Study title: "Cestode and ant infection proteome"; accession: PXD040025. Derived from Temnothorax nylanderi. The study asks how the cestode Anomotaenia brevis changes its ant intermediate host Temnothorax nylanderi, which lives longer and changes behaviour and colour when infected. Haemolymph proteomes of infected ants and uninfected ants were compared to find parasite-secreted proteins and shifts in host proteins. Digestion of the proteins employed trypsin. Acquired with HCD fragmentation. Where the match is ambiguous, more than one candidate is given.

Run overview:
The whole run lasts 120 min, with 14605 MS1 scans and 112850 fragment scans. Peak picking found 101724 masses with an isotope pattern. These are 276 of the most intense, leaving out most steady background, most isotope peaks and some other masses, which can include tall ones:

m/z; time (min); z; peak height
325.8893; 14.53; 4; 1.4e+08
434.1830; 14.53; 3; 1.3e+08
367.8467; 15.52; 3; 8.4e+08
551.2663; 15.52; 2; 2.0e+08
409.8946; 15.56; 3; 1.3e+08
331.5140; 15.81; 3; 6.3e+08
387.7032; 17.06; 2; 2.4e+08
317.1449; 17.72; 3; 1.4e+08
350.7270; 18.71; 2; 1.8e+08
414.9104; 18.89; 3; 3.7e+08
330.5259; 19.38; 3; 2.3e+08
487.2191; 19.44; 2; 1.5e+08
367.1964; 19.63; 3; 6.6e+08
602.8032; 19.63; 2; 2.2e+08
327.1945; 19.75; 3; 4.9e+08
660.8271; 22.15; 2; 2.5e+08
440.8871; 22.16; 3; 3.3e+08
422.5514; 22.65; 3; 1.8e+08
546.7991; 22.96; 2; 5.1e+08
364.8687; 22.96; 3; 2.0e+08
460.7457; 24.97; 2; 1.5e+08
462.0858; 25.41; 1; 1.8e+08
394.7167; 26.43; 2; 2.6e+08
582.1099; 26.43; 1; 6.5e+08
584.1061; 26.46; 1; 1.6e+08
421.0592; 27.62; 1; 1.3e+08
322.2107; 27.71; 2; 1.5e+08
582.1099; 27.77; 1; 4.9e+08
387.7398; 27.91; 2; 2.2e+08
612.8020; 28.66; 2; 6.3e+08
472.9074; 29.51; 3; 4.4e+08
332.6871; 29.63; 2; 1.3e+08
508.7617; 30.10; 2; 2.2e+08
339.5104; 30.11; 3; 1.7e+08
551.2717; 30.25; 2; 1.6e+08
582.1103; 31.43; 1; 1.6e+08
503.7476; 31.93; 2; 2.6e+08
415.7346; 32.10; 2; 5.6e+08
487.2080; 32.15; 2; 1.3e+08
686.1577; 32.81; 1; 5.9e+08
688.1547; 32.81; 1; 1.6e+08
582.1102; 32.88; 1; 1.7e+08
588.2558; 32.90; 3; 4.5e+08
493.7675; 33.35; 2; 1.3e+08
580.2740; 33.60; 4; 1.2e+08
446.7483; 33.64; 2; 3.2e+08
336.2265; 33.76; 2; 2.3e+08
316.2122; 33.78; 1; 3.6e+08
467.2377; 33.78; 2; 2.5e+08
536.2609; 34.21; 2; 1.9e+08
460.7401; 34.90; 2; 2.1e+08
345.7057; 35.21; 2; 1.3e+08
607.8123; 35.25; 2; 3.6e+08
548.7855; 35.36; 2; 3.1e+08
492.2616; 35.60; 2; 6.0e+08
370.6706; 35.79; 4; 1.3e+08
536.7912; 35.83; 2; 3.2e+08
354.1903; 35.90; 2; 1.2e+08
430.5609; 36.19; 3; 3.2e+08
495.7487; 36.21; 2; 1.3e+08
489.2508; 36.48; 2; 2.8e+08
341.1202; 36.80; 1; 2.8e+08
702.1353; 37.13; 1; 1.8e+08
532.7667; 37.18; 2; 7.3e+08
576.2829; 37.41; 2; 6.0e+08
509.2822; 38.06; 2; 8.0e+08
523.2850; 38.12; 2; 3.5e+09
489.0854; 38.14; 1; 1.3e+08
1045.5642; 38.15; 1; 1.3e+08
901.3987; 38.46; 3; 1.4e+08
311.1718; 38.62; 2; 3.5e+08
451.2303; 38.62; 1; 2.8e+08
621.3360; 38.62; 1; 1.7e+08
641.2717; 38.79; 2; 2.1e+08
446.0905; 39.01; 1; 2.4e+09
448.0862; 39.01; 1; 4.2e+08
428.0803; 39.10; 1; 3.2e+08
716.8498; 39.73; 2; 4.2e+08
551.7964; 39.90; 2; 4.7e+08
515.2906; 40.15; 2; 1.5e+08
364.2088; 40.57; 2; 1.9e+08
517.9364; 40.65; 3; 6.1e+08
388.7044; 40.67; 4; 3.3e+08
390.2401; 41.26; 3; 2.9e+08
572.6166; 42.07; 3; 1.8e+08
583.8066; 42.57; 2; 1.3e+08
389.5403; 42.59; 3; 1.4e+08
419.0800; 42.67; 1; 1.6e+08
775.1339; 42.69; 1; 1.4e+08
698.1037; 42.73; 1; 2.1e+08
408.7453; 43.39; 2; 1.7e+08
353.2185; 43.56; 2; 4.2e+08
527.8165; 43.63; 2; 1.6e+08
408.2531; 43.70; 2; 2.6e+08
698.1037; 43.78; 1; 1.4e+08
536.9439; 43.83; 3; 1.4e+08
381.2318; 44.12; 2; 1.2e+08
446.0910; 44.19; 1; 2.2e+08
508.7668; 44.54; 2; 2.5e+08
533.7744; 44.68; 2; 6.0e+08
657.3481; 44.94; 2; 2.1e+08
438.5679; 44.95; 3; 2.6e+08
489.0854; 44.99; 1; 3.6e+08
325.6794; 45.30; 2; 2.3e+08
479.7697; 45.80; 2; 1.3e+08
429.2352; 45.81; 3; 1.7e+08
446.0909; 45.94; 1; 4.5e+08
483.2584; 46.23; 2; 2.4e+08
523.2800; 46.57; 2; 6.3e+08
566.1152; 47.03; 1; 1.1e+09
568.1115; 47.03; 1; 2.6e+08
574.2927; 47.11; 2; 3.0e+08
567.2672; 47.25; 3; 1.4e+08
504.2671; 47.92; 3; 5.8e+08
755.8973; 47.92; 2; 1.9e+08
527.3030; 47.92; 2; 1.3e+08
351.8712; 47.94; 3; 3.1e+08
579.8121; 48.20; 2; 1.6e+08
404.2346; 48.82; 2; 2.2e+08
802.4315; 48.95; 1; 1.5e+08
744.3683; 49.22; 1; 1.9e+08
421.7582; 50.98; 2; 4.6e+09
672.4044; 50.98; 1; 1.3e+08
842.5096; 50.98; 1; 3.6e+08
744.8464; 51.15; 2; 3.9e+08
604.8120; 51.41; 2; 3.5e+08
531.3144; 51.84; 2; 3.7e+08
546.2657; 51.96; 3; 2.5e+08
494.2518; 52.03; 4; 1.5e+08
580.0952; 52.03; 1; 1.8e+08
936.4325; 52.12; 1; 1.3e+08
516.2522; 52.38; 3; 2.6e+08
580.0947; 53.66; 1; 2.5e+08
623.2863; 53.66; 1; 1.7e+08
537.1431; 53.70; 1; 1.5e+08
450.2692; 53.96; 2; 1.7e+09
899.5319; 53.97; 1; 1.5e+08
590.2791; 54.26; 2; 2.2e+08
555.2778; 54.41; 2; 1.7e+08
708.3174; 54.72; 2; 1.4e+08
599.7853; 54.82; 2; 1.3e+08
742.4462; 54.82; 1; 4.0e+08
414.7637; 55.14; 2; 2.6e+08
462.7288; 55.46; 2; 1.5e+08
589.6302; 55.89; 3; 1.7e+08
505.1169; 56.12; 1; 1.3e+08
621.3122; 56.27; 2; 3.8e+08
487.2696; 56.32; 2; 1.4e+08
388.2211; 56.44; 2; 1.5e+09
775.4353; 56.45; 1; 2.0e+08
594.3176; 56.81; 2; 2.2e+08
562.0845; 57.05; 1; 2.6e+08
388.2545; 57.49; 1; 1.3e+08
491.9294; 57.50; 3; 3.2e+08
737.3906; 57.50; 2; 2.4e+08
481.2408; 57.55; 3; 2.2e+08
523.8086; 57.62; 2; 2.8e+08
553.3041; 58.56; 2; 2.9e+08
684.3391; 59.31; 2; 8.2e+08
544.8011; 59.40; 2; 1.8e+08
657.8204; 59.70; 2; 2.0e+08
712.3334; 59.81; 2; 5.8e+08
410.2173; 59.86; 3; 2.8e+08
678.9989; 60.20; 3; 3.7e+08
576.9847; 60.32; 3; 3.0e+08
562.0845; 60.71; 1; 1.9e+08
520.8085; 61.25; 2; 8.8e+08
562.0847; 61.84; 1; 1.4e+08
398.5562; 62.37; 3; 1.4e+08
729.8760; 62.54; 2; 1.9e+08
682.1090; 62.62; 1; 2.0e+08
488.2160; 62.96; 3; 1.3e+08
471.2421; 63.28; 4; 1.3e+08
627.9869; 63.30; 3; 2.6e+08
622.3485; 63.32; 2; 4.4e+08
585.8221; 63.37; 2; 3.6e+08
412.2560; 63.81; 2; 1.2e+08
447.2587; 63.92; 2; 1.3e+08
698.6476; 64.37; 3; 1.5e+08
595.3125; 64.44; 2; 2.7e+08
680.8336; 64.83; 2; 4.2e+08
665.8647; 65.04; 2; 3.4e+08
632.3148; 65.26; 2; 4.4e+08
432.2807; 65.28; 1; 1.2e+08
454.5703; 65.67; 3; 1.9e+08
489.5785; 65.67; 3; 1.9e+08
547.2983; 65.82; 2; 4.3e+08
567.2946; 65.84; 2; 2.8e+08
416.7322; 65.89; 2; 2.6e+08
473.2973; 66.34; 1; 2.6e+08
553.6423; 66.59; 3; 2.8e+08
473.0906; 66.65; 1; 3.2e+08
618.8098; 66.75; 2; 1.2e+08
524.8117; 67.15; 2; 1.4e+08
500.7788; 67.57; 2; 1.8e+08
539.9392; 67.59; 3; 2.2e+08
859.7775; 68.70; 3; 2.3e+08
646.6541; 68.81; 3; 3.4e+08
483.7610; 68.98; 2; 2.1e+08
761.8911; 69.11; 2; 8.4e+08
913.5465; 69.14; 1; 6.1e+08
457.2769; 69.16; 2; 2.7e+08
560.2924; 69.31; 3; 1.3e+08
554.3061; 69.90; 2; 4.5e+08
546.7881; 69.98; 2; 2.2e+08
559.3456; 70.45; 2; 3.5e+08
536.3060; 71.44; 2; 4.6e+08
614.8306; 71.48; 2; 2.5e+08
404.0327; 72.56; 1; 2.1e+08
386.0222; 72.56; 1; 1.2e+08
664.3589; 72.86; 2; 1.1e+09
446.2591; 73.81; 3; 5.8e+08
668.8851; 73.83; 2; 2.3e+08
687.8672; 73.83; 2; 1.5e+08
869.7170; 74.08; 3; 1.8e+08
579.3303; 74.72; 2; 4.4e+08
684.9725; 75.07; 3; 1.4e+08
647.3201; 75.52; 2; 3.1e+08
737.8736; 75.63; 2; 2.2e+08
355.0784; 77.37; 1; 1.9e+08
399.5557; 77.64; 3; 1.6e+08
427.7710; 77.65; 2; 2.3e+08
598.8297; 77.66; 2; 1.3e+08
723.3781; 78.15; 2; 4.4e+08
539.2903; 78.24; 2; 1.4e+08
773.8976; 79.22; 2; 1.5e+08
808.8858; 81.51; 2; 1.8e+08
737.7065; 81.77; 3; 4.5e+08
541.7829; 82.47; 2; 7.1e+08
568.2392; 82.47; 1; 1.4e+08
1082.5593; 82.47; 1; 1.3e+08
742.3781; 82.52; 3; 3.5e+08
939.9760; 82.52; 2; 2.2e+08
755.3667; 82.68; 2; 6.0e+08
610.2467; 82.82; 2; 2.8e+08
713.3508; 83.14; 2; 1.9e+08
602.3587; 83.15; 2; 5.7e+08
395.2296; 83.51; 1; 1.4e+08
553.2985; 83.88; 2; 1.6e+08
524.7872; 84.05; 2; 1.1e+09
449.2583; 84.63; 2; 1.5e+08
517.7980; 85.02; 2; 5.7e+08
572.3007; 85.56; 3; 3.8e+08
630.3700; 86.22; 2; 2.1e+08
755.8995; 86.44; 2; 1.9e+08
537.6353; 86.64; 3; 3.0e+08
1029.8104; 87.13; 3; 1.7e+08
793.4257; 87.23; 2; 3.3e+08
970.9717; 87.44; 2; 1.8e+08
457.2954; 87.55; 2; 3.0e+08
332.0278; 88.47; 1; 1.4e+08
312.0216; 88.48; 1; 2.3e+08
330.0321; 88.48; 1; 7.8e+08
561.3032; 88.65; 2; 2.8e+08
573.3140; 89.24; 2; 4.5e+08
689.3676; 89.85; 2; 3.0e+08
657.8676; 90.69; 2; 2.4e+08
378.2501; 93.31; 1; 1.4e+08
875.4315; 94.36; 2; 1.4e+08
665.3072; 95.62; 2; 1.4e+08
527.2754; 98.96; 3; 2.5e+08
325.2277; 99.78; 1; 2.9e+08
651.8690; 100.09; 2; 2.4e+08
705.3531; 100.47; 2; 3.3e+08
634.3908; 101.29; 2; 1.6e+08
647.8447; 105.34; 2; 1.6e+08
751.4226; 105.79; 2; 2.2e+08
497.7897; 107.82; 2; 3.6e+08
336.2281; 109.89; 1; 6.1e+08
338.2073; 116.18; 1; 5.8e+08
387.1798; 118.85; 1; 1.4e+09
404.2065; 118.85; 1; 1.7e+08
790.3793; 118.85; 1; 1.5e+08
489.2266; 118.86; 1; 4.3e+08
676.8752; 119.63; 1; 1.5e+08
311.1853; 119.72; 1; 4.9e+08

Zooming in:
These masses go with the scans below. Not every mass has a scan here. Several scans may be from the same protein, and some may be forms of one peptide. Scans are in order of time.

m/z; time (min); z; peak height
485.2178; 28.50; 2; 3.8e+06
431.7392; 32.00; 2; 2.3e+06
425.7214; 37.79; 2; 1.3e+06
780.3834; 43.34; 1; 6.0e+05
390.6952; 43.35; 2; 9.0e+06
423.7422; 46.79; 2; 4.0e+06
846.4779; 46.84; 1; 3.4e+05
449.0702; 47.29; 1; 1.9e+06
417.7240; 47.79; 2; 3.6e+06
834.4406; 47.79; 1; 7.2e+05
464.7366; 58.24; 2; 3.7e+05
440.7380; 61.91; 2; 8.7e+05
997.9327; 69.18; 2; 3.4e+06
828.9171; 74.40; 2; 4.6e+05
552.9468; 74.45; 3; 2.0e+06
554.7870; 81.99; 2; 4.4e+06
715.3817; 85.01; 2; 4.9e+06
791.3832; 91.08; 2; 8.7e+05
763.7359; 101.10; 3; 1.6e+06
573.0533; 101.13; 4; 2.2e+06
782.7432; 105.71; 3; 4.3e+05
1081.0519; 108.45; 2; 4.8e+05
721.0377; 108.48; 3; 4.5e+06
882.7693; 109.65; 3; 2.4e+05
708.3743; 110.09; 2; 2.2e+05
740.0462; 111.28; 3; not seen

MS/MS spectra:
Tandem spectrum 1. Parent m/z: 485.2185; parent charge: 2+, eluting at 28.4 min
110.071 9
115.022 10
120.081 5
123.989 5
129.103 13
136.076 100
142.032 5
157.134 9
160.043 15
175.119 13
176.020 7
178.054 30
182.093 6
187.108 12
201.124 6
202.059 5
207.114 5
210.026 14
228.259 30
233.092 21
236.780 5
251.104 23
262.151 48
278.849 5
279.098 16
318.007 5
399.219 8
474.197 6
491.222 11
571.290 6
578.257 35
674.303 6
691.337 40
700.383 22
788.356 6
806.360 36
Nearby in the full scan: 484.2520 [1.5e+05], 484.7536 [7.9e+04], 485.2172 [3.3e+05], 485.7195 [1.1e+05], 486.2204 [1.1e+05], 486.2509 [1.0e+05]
Top hit: YDLSNDSR, 99%
Ion assignments: 175.119 (y1), 262.151 (y2), 491.222 (y4), 578.257 (y5), 691.337 (y6), 806.360 (y7), 279.098 (b2), 474.197 (y4-NH3), 788.356 (y7-H2O), 251.104 (a2), 201.124 (LS internal), 136.076 (imm Y)

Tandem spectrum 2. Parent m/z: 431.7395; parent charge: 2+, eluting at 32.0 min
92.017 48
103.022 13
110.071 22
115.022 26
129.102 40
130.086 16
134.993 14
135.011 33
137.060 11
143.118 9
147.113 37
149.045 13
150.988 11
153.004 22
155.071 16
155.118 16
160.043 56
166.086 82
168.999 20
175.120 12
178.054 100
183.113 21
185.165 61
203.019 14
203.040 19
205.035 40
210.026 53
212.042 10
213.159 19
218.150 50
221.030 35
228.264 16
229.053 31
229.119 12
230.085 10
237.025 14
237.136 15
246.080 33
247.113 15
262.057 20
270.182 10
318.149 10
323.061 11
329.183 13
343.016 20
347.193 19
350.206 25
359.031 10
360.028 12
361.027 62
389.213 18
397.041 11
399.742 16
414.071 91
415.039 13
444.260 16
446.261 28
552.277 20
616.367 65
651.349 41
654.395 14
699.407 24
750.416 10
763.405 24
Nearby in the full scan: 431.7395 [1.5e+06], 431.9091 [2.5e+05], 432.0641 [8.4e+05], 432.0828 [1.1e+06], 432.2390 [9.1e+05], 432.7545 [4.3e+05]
Top hit: VM[Oxidation]GIVEAK, 99%
Ion assignments: 147.113 (y1), 218.150 (y2), 347.193 (y3), 446.261 (y4), 616.367 (y6), 763.405 (y7), 247.113 (b2), 129.102 (y1-H2O), 130.086 (y1-NH3), 329.183 (y3-H2O), 699.407 (y7-CH4SO), 183.113 (b2-CH4SO), 399.742 (precursor-CH4SO²⁺)

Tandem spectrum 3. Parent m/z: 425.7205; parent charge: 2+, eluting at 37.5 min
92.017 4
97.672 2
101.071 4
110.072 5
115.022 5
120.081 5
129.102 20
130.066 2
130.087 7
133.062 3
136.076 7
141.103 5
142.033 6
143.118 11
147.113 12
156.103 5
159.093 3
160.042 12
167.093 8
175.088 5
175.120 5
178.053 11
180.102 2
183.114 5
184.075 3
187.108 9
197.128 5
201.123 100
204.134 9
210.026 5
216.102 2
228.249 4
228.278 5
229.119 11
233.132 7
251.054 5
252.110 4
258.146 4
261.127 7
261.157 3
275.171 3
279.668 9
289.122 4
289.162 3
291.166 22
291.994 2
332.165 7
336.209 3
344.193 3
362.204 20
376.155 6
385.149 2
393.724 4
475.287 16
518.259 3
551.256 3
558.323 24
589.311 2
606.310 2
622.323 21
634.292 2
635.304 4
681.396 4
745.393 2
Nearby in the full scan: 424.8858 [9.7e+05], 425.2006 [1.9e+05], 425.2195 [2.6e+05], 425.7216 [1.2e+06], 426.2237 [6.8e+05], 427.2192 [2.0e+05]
Top hit: DIM[Oxidation]LASGK, 99%
Ion assignments: 147.113 (y1), 204.134 (y2), 291.166 (y3), 362.204 (y4), 475.287 (y5), 622.323 (y6), 229.119 (b2), 376.155 (b3), 129.102 (y1-H2O), 130.087 (y1-NH3), 187.108 (y2-NH3), 344.193 (y4-H2O), 558.323 (y6-CH4SO), 201.123 (a2), 393.724 (precursor-CH4SO²⁺), 233.132 (IM[Oxidation]-CO internal), 261.127 (IM[Oxidation] internal), 332.165 (M[Oxidation]LA internal)

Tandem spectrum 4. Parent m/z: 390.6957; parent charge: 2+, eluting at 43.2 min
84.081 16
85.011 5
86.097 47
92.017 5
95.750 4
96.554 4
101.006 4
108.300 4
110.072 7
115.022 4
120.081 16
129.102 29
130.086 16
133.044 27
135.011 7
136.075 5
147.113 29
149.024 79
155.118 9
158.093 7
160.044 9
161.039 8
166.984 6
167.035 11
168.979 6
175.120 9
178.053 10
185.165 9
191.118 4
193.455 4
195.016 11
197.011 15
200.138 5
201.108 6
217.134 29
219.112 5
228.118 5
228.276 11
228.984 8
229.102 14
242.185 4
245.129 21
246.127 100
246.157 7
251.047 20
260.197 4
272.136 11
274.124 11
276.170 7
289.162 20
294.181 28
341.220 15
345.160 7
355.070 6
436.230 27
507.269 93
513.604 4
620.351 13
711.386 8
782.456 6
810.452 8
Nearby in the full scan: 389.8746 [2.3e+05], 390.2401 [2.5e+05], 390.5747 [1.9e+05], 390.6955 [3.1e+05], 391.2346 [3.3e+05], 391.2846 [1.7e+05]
Top hit: C[Carbamidomethyl]LAFGGR, 98%
Ion assignments: 175.120 (y1), 289.162 (y3), 436.230 (y4), 507.269 (y5), 620.351 (y6), 274.124 (b2), 345.160 (b3), 158.093 (y1-NH3), 272.136 (y3-NH3), 133.044 (a1), 246.127 (a2), 191.118 (AF-CO internal), 219.112 (AF internal), 86.097 (imm L/I), 120.081 (imm F)

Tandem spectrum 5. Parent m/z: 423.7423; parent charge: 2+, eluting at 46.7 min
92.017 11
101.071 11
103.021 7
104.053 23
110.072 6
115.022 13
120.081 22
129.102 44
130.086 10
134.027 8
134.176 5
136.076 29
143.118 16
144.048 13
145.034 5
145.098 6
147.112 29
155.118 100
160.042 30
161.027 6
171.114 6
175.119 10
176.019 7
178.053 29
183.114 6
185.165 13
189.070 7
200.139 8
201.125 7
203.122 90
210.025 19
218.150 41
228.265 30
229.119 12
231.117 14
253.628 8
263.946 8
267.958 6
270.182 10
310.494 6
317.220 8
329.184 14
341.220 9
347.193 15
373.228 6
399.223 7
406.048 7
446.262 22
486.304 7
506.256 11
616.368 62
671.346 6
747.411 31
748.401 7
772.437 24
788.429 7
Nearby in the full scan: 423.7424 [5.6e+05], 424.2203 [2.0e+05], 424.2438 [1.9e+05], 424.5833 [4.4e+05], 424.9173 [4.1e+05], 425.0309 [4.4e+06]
Against scan 2, this peptide measures about 15.99 Da lighter. Recurring here: that scan's y1, y2, y3, y4 and y6. Shifted by that mass: that scan's b2 to 231.117, y7 to 747.411.
Top hit: VMGIVEAK, 99%
Ion assignments: 147.112 (y1), 218.150 (y2), 347.193 (y3), 446.262 (y4), 616.368 (y6), 747.411 (y7), 231.117 (b2), 129.102 (y1-H2O), 130.086 (y1-NH3), 200.139 (y2-H2O), 201.125 (y2-NH3), 329.184 (y3-H2O), 203.122 (a2), 270.182 (GIV internal), 399.223 (GIVE internal), 104.053 (imm M)

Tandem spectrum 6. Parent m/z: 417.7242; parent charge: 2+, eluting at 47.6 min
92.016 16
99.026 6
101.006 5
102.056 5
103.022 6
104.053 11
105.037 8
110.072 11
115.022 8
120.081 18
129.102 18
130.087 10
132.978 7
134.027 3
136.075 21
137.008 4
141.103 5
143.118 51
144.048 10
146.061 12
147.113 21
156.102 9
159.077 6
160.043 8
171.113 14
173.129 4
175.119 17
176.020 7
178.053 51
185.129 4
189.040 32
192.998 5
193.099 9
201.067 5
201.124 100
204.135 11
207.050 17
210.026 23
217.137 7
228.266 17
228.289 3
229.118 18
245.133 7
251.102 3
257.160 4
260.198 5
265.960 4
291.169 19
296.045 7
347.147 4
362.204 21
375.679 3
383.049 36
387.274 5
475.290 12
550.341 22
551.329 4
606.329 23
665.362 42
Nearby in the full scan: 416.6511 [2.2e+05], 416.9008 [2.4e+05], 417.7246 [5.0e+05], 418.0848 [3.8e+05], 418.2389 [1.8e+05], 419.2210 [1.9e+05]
Relative to scan 3, this peptide measures about 15.99 Da lighter. Recurring here: scan 3's b2, y1, y2, y3, y4 and y5. Shifted by that mass: scan 3's y6 to 606.329.
Top hit: DIMLASGK, 99%
Ion assignments: 147.113 (y1), 204.135 (y2), 291.169 (y3), 362.204 (y4), 475.290 (y5), 606.329 (y6), 229.118 (b2), 129.102 (y1-H2O), 130.087 (y1-NH3), 201.124 (a2), 104.053 (imm M)

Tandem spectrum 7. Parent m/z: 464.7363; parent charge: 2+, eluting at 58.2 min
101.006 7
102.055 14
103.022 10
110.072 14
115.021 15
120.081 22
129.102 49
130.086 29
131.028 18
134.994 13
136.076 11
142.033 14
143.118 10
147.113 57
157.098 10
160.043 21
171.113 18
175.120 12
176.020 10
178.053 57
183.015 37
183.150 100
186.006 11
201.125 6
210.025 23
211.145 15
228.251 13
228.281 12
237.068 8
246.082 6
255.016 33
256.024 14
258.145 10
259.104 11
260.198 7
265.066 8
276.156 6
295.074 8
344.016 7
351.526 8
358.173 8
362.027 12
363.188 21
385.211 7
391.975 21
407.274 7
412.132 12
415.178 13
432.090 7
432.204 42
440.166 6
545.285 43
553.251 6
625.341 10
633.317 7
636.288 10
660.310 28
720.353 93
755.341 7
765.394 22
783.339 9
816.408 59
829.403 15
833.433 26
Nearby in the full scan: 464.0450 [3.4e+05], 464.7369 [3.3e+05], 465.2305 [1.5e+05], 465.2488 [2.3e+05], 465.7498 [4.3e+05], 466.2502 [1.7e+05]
Top hit: VGM[Oxidation]SMFLK, 80% / another sequence or form, 20%
Ion assignments: 147.113 (y1), 260.198 (y2), 407.274 (y3), 625.341 (y5), 829.403 (y7), 157.098 (b2), 130.086 (y1-NH3), 755.341 (y6-NH3), 129.102 (a2), 120.081 (imm F)

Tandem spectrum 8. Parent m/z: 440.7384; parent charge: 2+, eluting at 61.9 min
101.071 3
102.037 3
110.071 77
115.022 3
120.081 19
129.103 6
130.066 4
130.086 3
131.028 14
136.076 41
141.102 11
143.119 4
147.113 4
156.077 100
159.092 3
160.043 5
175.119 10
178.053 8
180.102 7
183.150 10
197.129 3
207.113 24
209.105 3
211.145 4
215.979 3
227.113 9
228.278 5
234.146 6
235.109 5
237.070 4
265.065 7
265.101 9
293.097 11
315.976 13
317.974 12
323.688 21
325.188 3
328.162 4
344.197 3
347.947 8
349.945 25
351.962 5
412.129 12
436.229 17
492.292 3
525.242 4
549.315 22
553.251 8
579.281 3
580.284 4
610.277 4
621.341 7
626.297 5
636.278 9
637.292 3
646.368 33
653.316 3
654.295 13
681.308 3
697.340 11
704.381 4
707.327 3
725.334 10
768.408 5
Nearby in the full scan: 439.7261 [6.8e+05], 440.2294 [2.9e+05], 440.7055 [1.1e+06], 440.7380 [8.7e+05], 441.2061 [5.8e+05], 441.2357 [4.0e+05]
Top hit: YAPLNFR, 85% / another sequence or form, 15%
Ion assignments: 175.119 (y1), 436.229 (y3), 549.315 (y4), 646.368 (y5), 323.688 (y5²⁺), 235.109 (b2), 207.113 (a2), 325.188 (PLN internal), 120.081 (imm F), 136.076 (imm Y)

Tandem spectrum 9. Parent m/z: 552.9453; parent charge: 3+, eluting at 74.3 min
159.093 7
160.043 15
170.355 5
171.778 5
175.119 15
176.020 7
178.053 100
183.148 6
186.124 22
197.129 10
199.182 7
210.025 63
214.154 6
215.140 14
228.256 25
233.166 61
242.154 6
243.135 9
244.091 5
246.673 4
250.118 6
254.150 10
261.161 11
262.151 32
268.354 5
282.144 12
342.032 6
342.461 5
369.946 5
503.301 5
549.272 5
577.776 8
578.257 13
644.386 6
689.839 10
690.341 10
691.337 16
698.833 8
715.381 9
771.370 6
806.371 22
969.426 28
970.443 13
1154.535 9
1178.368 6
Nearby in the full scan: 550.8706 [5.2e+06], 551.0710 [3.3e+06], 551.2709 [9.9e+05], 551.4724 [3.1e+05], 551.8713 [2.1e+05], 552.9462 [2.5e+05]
Compared with scan 1, this peptide measures about 687.39 Da heavier. Shared peaks include that scan's y1, y2, y5, y6 and y7.
Top hit: FLEIGKYDLSNDSR, 99%
Ion assignments: 175.119 (y1), 262.151 (y2), 578.257 (y5), 691.337 (y6), 806.371 (y7), 969.426 (y8), 549.272 (y9²⁺), 1154.535 (y10), 577.776 (y10²⁺), 698.833 (y12²⁺), 261.161 (b2), 689.839 (b12-NH3²⁺), 233.166 (a2), 690.341 (b12-NH3²⁺ M+1)

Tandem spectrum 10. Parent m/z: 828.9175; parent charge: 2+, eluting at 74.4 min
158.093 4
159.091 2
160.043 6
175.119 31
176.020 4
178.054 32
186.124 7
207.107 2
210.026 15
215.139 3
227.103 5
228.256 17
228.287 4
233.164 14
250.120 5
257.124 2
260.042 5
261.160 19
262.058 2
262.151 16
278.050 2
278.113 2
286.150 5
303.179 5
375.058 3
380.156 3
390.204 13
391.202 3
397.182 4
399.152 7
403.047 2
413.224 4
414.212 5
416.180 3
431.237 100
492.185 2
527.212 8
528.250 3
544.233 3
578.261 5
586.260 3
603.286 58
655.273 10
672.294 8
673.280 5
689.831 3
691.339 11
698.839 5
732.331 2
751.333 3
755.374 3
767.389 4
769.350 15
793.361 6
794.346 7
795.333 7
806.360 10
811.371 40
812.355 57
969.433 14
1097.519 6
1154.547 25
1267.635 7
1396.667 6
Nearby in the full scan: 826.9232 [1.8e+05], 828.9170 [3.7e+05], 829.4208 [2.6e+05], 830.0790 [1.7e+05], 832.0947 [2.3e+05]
The same neutral mass as scan 9, in a different charge state and at about the same time. Recurring here: that scan's y1, y2, y5, y6, y7, y8, y10 and y12²⁺.
Top hit: FLEIGKYDLSNDSR, 99%
Ion assignments: 175.119 (y1), 262.151 (y2), 578.261 (y5), 691.339 (y6), 806.360 (y7), 969.433 (y8), 1097.519 (y9), 1154.547 (y10), 1267.635 (y11), 1396.667 (y12), 698.839 (y12²⁺), 755.374 (y13²⁺), 261.160 (b2), 390.204 (b3), 158.093 (y1-NH3), 689.831 (b12-NH3²⁺), 233.164 (a2)

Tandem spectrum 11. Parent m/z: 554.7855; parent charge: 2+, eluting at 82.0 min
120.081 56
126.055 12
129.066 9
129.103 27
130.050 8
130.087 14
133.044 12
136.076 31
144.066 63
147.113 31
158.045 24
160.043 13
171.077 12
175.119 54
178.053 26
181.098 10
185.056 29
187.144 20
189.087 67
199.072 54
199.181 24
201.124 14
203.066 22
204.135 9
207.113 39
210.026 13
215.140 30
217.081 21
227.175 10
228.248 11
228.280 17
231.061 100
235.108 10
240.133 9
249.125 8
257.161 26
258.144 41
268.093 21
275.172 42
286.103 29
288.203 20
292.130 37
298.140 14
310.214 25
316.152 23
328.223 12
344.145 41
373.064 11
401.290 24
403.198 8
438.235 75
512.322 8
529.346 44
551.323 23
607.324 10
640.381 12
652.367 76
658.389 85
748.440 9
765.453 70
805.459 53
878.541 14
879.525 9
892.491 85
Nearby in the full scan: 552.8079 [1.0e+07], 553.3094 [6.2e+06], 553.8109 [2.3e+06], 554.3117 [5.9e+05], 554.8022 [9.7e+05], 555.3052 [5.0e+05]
Top hit: DTSFEQLIR, 99%
Ion assignments: 175.119 (y1), 288.203 (y2), 401.290 (y3), 529.346 (y4), 658.389 (y5), 805.459 (y6), 892.491 (y7), 217.081 (b2), 512.322 (y4-NH3), 640.381 (y5-H2O), 438.235 (y7-NH3²⁺), 199.072 (b2-H2O), 286.103 (b3-H2O), 189.087 (a2), 120.081 (imm F)

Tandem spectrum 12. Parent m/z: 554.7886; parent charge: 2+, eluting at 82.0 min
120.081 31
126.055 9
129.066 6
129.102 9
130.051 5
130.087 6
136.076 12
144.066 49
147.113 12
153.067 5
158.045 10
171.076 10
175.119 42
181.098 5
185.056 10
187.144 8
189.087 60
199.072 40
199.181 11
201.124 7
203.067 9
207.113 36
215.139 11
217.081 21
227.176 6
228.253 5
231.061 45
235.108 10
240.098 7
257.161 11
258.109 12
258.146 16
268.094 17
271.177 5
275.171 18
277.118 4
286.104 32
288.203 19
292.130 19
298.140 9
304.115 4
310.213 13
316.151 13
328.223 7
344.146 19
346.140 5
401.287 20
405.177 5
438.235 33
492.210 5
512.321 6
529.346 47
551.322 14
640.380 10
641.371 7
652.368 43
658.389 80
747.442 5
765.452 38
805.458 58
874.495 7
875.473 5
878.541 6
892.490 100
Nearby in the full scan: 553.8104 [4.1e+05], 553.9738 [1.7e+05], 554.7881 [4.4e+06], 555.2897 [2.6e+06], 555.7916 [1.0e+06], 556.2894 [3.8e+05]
The same precursor as scan 11 and at about the same time. Recurring here: scan 11's b2, y1, y2, y3, y4, y5, y6 and y7.
Top hit: DTSFEQLIR, 99%
Ion assignments: 175.119 (y1), 288.203 (y2), 401.287 (y3), 529.346 (y4), 658.389 (y5), 805.458 (y6), 892.490 (y7), 217.081 (b2), 304.115 (b3), 271.177 (y2-NH3), 512.321 (y4-NH3), 640.380 (y5-H2O), 438.235 (y7-NH3²⁺), 199.072 (b2-H2O), 286.104 (b3-H2O), 189.087 (a2), 199.181 (LI-CO internal), 207.113 (SF-CO internal), 227.176 (LI internal), 235.108 (SF internal), 240.098 (EQ-H2O internal), 258.109 (EQ internal), 277.118 (FE internal), 405.177 (FEQ internal), 492.210 (SFEQ internal), 120.081 (imm F)

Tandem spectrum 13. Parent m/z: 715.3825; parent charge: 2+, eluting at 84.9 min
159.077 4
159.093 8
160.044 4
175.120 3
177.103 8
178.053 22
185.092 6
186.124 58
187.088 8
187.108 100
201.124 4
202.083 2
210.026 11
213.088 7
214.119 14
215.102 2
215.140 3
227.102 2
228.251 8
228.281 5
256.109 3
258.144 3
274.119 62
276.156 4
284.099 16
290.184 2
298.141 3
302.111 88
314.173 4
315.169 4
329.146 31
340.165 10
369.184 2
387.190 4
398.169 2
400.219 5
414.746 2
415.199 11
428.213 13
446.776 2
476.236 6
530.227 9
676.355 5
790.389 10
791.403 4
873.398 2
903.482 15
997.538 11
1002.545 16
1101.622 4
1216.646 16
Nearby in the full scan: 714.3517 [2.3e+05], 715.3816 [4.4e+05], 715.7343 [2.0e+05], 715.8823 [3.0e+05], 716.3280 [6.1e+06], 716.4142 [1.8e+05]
Top hit: [Carbamidomethyl]-GVDVVLNSLAEEK, 65% / another sequence or form, 35%
Ion assignments: 276.156 (y2), 476.236 (y4), 676.355 (y6), 790.389 (y7), 903.482 (y8), 1002.545 (y9), 1101.622 (y10), 1216.646 (y11), 214.119 (b2), 329.146 (b3), 428.213 (b4), 258.144 (y2-H2O), 387.190 (y3-H2O), 186.124 (a2), 400.219 (a4), 314.173 (VDV internal), 315.169 (LNS internal)

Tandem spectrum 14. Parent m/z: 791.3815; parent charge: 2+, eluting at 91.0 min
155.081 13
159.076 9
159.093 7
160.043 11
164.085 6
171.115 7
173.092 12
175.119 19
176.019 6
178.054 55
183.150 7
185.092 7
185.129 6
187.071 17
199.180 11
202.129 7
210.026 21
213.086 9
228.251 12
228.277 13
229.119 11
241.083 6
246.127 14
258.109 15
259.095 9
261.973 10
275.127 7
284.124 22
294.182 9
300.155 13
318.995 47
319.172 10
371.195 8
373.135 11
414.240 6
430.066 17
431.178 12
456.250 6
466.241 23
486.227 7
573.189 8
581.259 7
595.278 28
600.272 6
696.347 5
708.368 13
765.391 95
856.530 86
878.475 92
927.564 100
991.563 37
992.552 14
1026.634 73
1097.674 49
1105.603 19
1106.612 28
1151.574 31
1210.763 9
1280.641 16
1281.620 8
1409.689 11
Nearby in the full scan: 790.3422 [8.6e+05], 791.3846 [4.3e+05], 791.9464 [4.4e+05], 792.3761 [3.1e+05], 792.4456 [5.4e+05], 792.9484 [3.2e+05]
Top hit: ATEEC[Carbamidomethyl]ILGLEFSGR, 99%
Ion assignments: 175.119 (y1), 319.172 (y3), 466.241 (y4), 595.278 (y5), 708.368 (y6), 765.391 (y7), 878.475 (y8), 991.563 (y9), 1151.574 (y10), 1280.641 (y11), 1409.689 (y12), 173.092 (b2), 431.178 (b4), 696.347 (y12-H2O²⁺), 155.081 (b2-H2O), 284.124 (b3-H2O), 300.155 (GLE internal)

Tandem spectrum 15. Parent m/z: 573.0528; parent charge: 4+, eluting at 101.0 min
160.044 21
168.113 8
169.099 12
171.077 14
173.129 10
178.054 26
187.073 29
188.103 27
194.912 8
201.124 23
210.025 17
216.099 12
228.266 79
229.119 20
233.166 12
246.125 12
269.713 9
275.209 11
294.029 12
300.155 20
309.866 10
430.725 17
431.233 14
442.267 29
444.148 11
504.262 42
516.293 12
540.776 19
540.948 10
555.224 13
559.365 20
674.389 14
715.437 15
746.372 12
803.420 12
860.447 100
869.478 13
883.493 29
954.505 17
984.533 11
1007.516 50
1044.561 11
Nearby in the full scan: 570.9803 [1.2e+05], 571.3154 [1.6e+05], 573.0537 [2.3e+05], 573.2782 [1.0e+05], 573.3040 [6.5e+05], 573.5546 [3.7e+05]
Top hit: NTSFHGILLDALFGEDNAVKK, 90%
Ion assignments: 275.209 (y2), 559.365 (y5), 674.389 (y6), 803.420 (y7), 860.447 (y8), 430.725 (y8²⁺), 1007.516 (y9), 504.262 (y9²⁺), 216.099 (b2), 540.776 (b10-H2O²⁺), 188.103 (a2), 300.155 (LDA internal)

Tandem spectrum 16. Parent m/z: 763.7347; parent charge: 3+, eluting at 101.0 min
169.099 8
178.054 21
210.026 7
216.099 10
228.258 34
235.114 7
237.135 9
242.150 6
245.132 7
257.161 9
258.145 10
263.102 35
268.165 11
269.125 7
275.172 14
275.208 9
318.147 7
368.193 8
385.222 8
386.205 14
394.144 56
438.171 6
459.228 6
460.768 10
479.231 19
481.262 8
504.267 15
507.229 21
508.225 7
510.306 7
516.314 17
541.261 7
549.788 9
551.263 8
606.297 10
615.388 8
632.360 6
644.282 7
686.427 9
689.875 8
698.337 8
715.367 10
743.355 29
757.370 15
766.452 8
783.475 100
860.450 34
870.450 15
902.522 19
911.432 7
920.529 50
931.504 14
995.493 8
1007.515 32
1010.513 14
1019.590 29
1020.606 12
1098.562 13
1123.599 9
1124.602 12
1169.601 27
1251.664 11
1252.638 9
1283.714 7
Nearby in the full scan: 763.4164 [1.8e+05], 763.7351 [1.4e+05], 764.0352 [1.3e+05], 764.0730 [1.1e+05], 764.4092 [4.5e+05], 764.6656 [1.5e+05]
Same neutral mass as scan 15, at another charge and at about the same time. The peaks in common include that scan's b2, y2, y8, y9 and y9²⁺.
Top hit: NTSFHGILLDALFGEDNAVKK, 90%
Ion assignments: 275.208 (y2), 860.450 (y8), 1007.515 (y9), 504.267 (y9²⁺), 216.099 (b2), 644.282 (b6), 757.370 (b7), 870.450 (b8), 1098.562 (b10), 549.788 (b10²⁺), 1169.601 (b11), 715.367 (b13²⁺), 541.261 (b10-NH3²⁺)

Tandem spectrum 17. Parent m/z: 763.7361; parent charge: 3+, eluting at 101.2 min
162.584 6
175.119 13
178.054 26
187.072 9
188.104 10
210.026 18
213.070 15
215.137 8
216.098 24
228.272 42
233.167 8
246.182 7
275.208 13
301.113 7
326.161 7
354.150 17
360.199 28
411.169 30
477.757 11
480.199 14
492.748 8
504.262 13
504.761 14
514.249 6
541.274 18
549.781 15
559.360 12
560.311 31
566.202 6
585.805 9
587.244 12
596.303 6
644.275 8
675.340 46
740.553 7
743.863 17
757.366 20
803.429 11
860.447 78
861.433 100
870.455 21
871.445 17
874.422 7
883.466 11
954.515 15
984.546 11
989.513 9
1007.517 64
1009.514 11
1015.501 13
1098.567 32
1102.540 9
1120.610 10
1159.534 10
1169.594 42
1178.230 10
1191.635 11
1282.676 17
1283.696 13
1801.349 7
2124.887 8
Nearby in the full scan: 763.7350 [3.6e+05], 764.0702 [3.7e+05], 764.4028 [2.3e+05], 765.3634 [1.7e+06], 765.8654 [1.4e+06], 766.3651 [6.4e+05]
Same precursor as scan 16 and at about the same time. Recurring here: that scan's b8, b10, b10²⁺, b11, y2, y8, y9 and y9²⁺.
Top hit: NTSFHGILLDALFGEDNAVKK, 99%
Ion assignments: 275.208 (y2), 559.360 (y5), 803.429 (y7), 860.447 (y8), 1007.517 (y9), 504.262 (y9²⁺), 1120.610 (y10), 1191.635 (y11), 216.098 (b2), 644.275 (b6), 757.366 (b7), 870.455 (b8), 1098.567 (b10), 549.781 (b10²⁺), 1169.594 (b11), 1282.676 (b12), 989.513 (y9-H2O), 541.274 (b10-NH3²⁺), 188.104 (a2), 301.113 (DNA internal), 504.761 (y9²⁺ M+1)

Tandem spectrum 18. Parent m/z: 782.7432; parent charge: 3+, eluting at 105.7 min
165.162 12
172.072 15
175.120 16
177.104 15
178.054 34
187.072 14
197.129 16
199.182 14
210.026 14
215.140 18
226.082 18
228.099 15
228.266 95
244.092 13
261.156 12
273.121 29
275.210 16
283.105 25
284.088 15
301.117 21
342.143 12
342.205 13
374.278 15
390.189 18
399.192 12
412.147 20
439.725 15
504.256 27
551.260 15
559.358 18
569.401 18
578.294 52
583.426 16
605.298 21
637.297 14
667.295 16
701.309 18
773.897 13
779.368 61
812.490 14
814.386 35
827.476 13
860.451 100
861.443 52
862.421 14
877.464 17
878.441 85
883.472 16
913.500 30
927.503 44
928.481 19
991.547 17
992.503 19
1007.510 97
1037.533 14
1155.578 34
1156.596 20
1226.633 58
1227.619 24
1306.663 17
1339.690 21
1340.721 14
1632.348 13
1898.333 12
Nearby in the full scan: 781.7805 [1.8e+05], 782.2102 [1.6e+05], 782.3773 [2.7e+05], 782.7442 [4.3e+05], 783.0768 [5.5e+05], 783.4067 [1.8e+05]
Compared with scan 17, the neutral mass is about 57.02 Da heavier. The peaks in common include that scan's y2, y5, y8, y9 and y9²⁺. Shifted by that mass, divided by the ion's charge: scan 17's b2 to 273.121, b6 to 701.309, b7 to 814.386, b10 to 1155.578, b10²⁺ to 578.294.
Top hit: [Carbamidomethyl]-NTSFHGILLDALFGEDNAVKK, 85% / another sequence or form, 15%
Ion assignments: 275.210 (y2), 374.278 (y3), 559.358 (y5), 860.451 (y8), 1007.510 (y9), 504.256 (y9²⁺), 1306.663 (y12), 172.072 (b1), 273.121 (b2), 701.309 (b6), 814.386 (b7), 1155.578 (b10), 578.294 (b10²⁺), 1226.633 (b11), 1339.690 (b12), 342.143 (b3-H2O), 605.298 (b11-NH3²⁺), 301.117 (DNA internal), 342.205 (LLD internal)

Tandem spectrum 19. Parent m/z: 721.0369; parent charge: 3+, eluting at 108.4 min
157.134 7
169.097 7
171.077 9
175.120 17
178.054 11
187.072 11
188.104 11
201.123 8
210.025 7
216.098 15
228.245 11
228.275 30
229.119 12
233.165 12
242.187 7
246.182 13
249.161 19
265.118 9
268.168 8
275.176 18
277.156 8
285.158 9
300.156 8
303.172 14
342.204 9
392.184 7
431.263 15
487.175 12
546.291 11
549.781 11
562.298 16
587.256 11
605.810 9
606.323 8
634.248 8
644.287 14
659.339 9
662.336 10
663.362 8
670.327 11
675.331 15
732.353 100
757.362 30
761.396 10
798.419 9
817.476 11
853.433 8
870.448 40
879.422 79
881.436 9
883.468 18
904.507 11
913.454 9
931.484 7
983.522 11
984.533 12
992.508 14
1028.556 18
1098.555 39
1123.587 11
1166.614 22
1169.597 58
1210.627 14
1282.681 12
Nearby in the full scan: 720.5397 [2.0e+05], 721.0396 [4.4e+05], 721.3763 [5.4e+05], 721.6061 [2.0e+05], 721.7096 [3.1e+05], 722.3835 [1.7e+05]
Relative to scan 15, the neutral mass is about 128.09 Da lighter. Shared peaks include scan 15's b2. Shifted by that mass: scan 15's y5 to 431.263 (y4 here), y6 to 546.291 (y5 here), y7 to 675.331 (y6 here), y8 to 732.353 (y7 here), y9 to 879.422 (y8 here).
Top hit: NTSFHGILLDALFGEDNAVK, 99%
Ion assignments: 246.182 (y2), 431.263 (y4), 546.291 (y5), 675.331 (y6), 732.353 (y7), 879.422 (y8), 992.508 (y9), 216.098 (b2), 587.256 (b5), 644.287 (b6), 757.362 (b7), 870.448 (b8), 983.522 (b9), 1098.555 (b10), 549.781 (b10²⁺), 1169.597 (b11), 1282.681 (b12), 188.104 (a2), 187.072 (DA internal), 201.123 (LD-CO internal), 229.119 (LD internal), 285.158 (NAV internal), 300.156 (LDA internal), 342.204 (LLD internal), 984.533 (b9 M+1)

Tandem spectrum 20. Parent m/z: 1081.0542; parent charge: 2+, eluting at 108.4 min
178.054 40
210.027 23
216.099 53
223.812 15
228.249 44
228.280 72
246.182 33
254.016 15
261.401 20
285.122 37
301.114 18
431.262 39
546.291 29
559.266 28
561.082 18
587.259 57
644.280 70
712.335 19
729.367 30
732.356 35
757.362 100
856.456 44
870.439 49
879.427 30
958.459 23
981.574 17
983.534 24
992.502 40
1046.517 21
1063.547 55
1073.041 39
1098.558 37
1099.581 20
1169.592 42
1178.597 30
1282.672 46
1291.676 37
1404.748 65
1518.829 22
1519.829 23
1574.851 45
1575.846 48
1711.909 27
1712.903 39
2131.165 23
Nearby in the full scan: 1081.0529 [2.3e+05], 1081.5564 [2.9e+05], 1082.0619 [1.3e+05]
The same neutral mass as scan 19, in a different charge state and at about the same time. The peaks in common include that scan's b11, b12, y2, y4, y5, y7, y8 and y9.
Top hit: NTSFHGILLDALFGEDNAVK, 99%
Ion assignments: 246.182 (y2), 431.262 (y4), 546.291 (y5), 732.356 (y7), 879.427 (y8), 992.502 (y9), 1063.547 (y10), 1291.676 (y12), 1404.748 (y13), 1574.851 (y15), 1711.909 (y16), 856.456 (y16²⁺), 216.099 (b2), 587.259 (b5), 644.280 (b6), 757.362 (b7), 870.439 (b8), 983.534 (b9), 1098.558 (b10), 1169.592 (b11), 1282.672 (b12), 958.459 (b18²⁺), 1046.517 (y10-NH3), 285.122 (b3-H2O), 559.266 (a5), 729.367 (a7), 301.114 (DNA internal), 1575.846 (y15 M+1), 1712.903 (y16 M+1)

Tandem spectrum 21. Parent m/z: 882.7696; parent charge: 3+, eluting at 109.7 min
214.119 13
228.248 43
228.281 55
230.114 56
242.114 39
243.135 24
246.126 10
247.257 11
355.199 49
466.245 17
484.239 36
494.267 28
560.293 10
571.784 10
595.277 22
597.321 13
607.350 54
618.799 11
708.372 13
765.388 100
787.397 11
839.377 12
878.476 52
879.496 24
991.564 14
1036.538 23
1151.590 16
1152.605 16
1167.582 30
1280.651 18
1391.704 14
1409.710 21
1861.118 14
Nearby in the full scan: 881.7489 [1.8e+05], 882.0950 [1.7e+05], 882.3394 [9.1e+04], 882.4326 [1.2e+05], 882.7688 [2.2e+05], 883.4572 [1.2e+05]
Top hit: LPPDALPNNMATEEC[Carbamidomethyl]ILGLEFSGR as its M+2 isotope, 85% / another sequence or form, 15%
Ion assignments: 466.245 (y4), 595.277 (y5), 708.372 (y6), 765.388 (y7), 878.476 (y8), 991.564 (y9), 1151.590 (y10), 1280.651 (y11), 1409.710 (y12), 494.267 (b5), 607.350 (b6)

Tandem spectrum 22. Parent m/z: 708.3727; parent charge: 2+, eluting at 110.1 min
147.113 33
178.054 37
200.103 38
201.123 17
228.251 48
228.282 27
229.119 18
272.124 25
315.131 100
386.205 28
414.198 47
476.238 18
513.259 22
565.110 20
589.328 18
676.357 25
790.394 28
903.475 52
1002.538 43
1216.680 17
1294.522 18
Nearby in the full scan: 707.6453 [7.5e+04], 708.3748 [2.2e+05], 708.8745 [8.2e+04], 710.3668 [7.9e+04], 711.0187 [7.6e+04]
Top hit: [Carbamyl]-GVDVVLNSLAEEK, 90%
Ion assignments: 147.113 (y1), 476.238 (y4), 589.328 (y5), 676.357 (y6), 790.394 (y7), 903.475 (y8), 1002.538 (y9), 200.103 (b2), 315.131 (b3), 414.198 (b4), 513.259 (b5), 386.205 (a4), 201.123 (SL internal)

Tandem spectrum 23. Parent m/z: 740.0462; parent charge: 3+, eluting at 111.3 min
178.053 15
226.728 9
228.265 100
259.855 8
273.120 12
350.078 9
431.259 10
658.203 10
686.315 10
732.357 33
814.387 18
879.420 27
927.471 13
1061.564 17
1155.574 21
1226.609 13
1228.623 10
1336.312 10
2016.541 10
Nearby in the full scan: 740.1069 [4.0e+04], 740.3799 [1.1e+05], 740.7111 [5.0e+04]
Top hit: [Carbamidomethyl]-NTSFHGILLDALFGEDNAVK, 35% / another sequence or form, 65%
Ion assignments: 431.259 (y4), 732.357 (y7), 879.420 (y8), 273.120 (b2), 814.387 (b7), 927.471 (b8), 1155.574 (b10), 1226.609 (b11)

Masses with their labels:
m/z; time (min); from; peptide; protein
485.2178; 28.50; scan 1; YDLSNDSR; Fatty acid synthase (A0A6J1PYK4)
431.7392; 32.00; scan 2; VM[Oxidation]GIVEAK; Fatty acid synthase (A0A6J1PYK4)
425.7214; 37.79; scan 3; DIM[Oxidation]LASGK; Fatty acid synthase (A0A6J1PYK4)
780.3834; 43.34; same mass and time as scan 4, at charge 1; C[Carbamidomethyl]LAFGGR; Fatty acid synthase (A0A6J1PYK4)
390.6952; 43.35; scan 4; C[Carbamidomethyl]LAFGGR; Fatty acid synthase (A0A6J1PYK4)
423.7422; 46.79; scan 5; VMGIVEAK; Fatty acid synthase (A0A6J1PYK4)
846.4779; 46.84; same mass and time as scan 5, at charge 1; VMGIVEAK; Fatty acid synthase (A0A6J1PYK4)
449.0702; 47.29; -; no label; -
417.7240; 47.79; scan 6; DIMLASGK; Fatty acid synthase (A0A6J1PYK4)
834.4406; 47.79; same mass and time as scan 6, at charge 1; DIMLASGK; Fatty acid synthase (A0A6J1PYK4)
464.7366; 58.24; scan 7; VGM[Oxidation]SMFLK (uncertain); Fatty acid synthase (A0A6J1PYK4), if the peptide is right
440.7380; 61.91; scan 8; YAPLNFR; Fatty acid synthase (A0A6J1PYK4)
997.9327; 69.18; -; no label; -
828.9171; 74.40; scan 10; FLEIGKYDLSNDSR; Fatty acid synthase (A0A6J1PYK4)
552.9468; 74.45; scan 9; FLEIGKYDLSNDSR; Fatty acid synthase (A0A6J1PYK4)
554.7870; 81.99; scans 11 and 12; DTSFEQLIR; Fatty acid synthase (A0A6J1PYK4)
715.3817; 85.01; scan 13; [Carbamidomethyl]-GVDVVLNSLAEEK (uncertain); Fatty acid synthase (A0A6J1PYK4), if the peptide is right
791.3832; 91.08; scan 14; ATEEC[Carbamidomethyl]ILGLEFSGR; Fatty acid synthase (A0A6J1PYK4)
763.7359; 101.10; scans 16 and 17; NTSFHGILLDALFGEDNAVKK; Fatty acid synthase (A0A6J1PYK4)
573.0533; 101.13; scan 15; NTSFHGILLDALFGEDNAVKK; Fatty acid synthase (A0A6J1PYK4)
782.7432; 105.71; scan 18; [Carbamidomethyl]-NTSFHGILLDALFGEDNAVKK; Fatty acid synthase (A0A6J1PYK4)
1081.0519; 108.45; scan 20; NTSFHGILLDALFGEDNAVK; Fatty acid synthase (A0A6J1PYK4)
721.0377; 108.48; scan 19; NTSFHGILLDALFGEDNAVK; Fatty acid synthase (A0A6J1PYK4)
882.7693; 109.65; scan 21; LPPDALPNNMATEEC[Carbamidomethyl]ILGLEFSGR as its M+2 isotope; Fatty acid synthase (A0A6J1PYK4)
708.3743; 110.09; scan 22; [Carbamyl]-GVDVVLNSLAEEK; Fatty acid synthase (A0A6J1PYK4)
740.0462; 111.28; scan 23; [Carbamidomethyl]-NTSFHGILLDALFGEDNAVK (only a guess); Fatty acid synthase (A0A6J1PYK4), if the peptide is right

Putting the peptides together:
- Scans 1, 2, 3, 4, 5, 6, 8, 9, 10, 11, 12, 14, 15, 16, 17, 18, 19, 20, 21 and 22: 12 peptides of Fatty acid synthase (LOC112456262, A0A6J1PYK4, Temnothorax curvispinosus). These scans cover residues 1486-1524, 1531-1538, 1643-1651, 1658-1670, 1677-1697 and 1706-1726 of its 2414 residues. Scans 7, 13 and 23 may belong here too.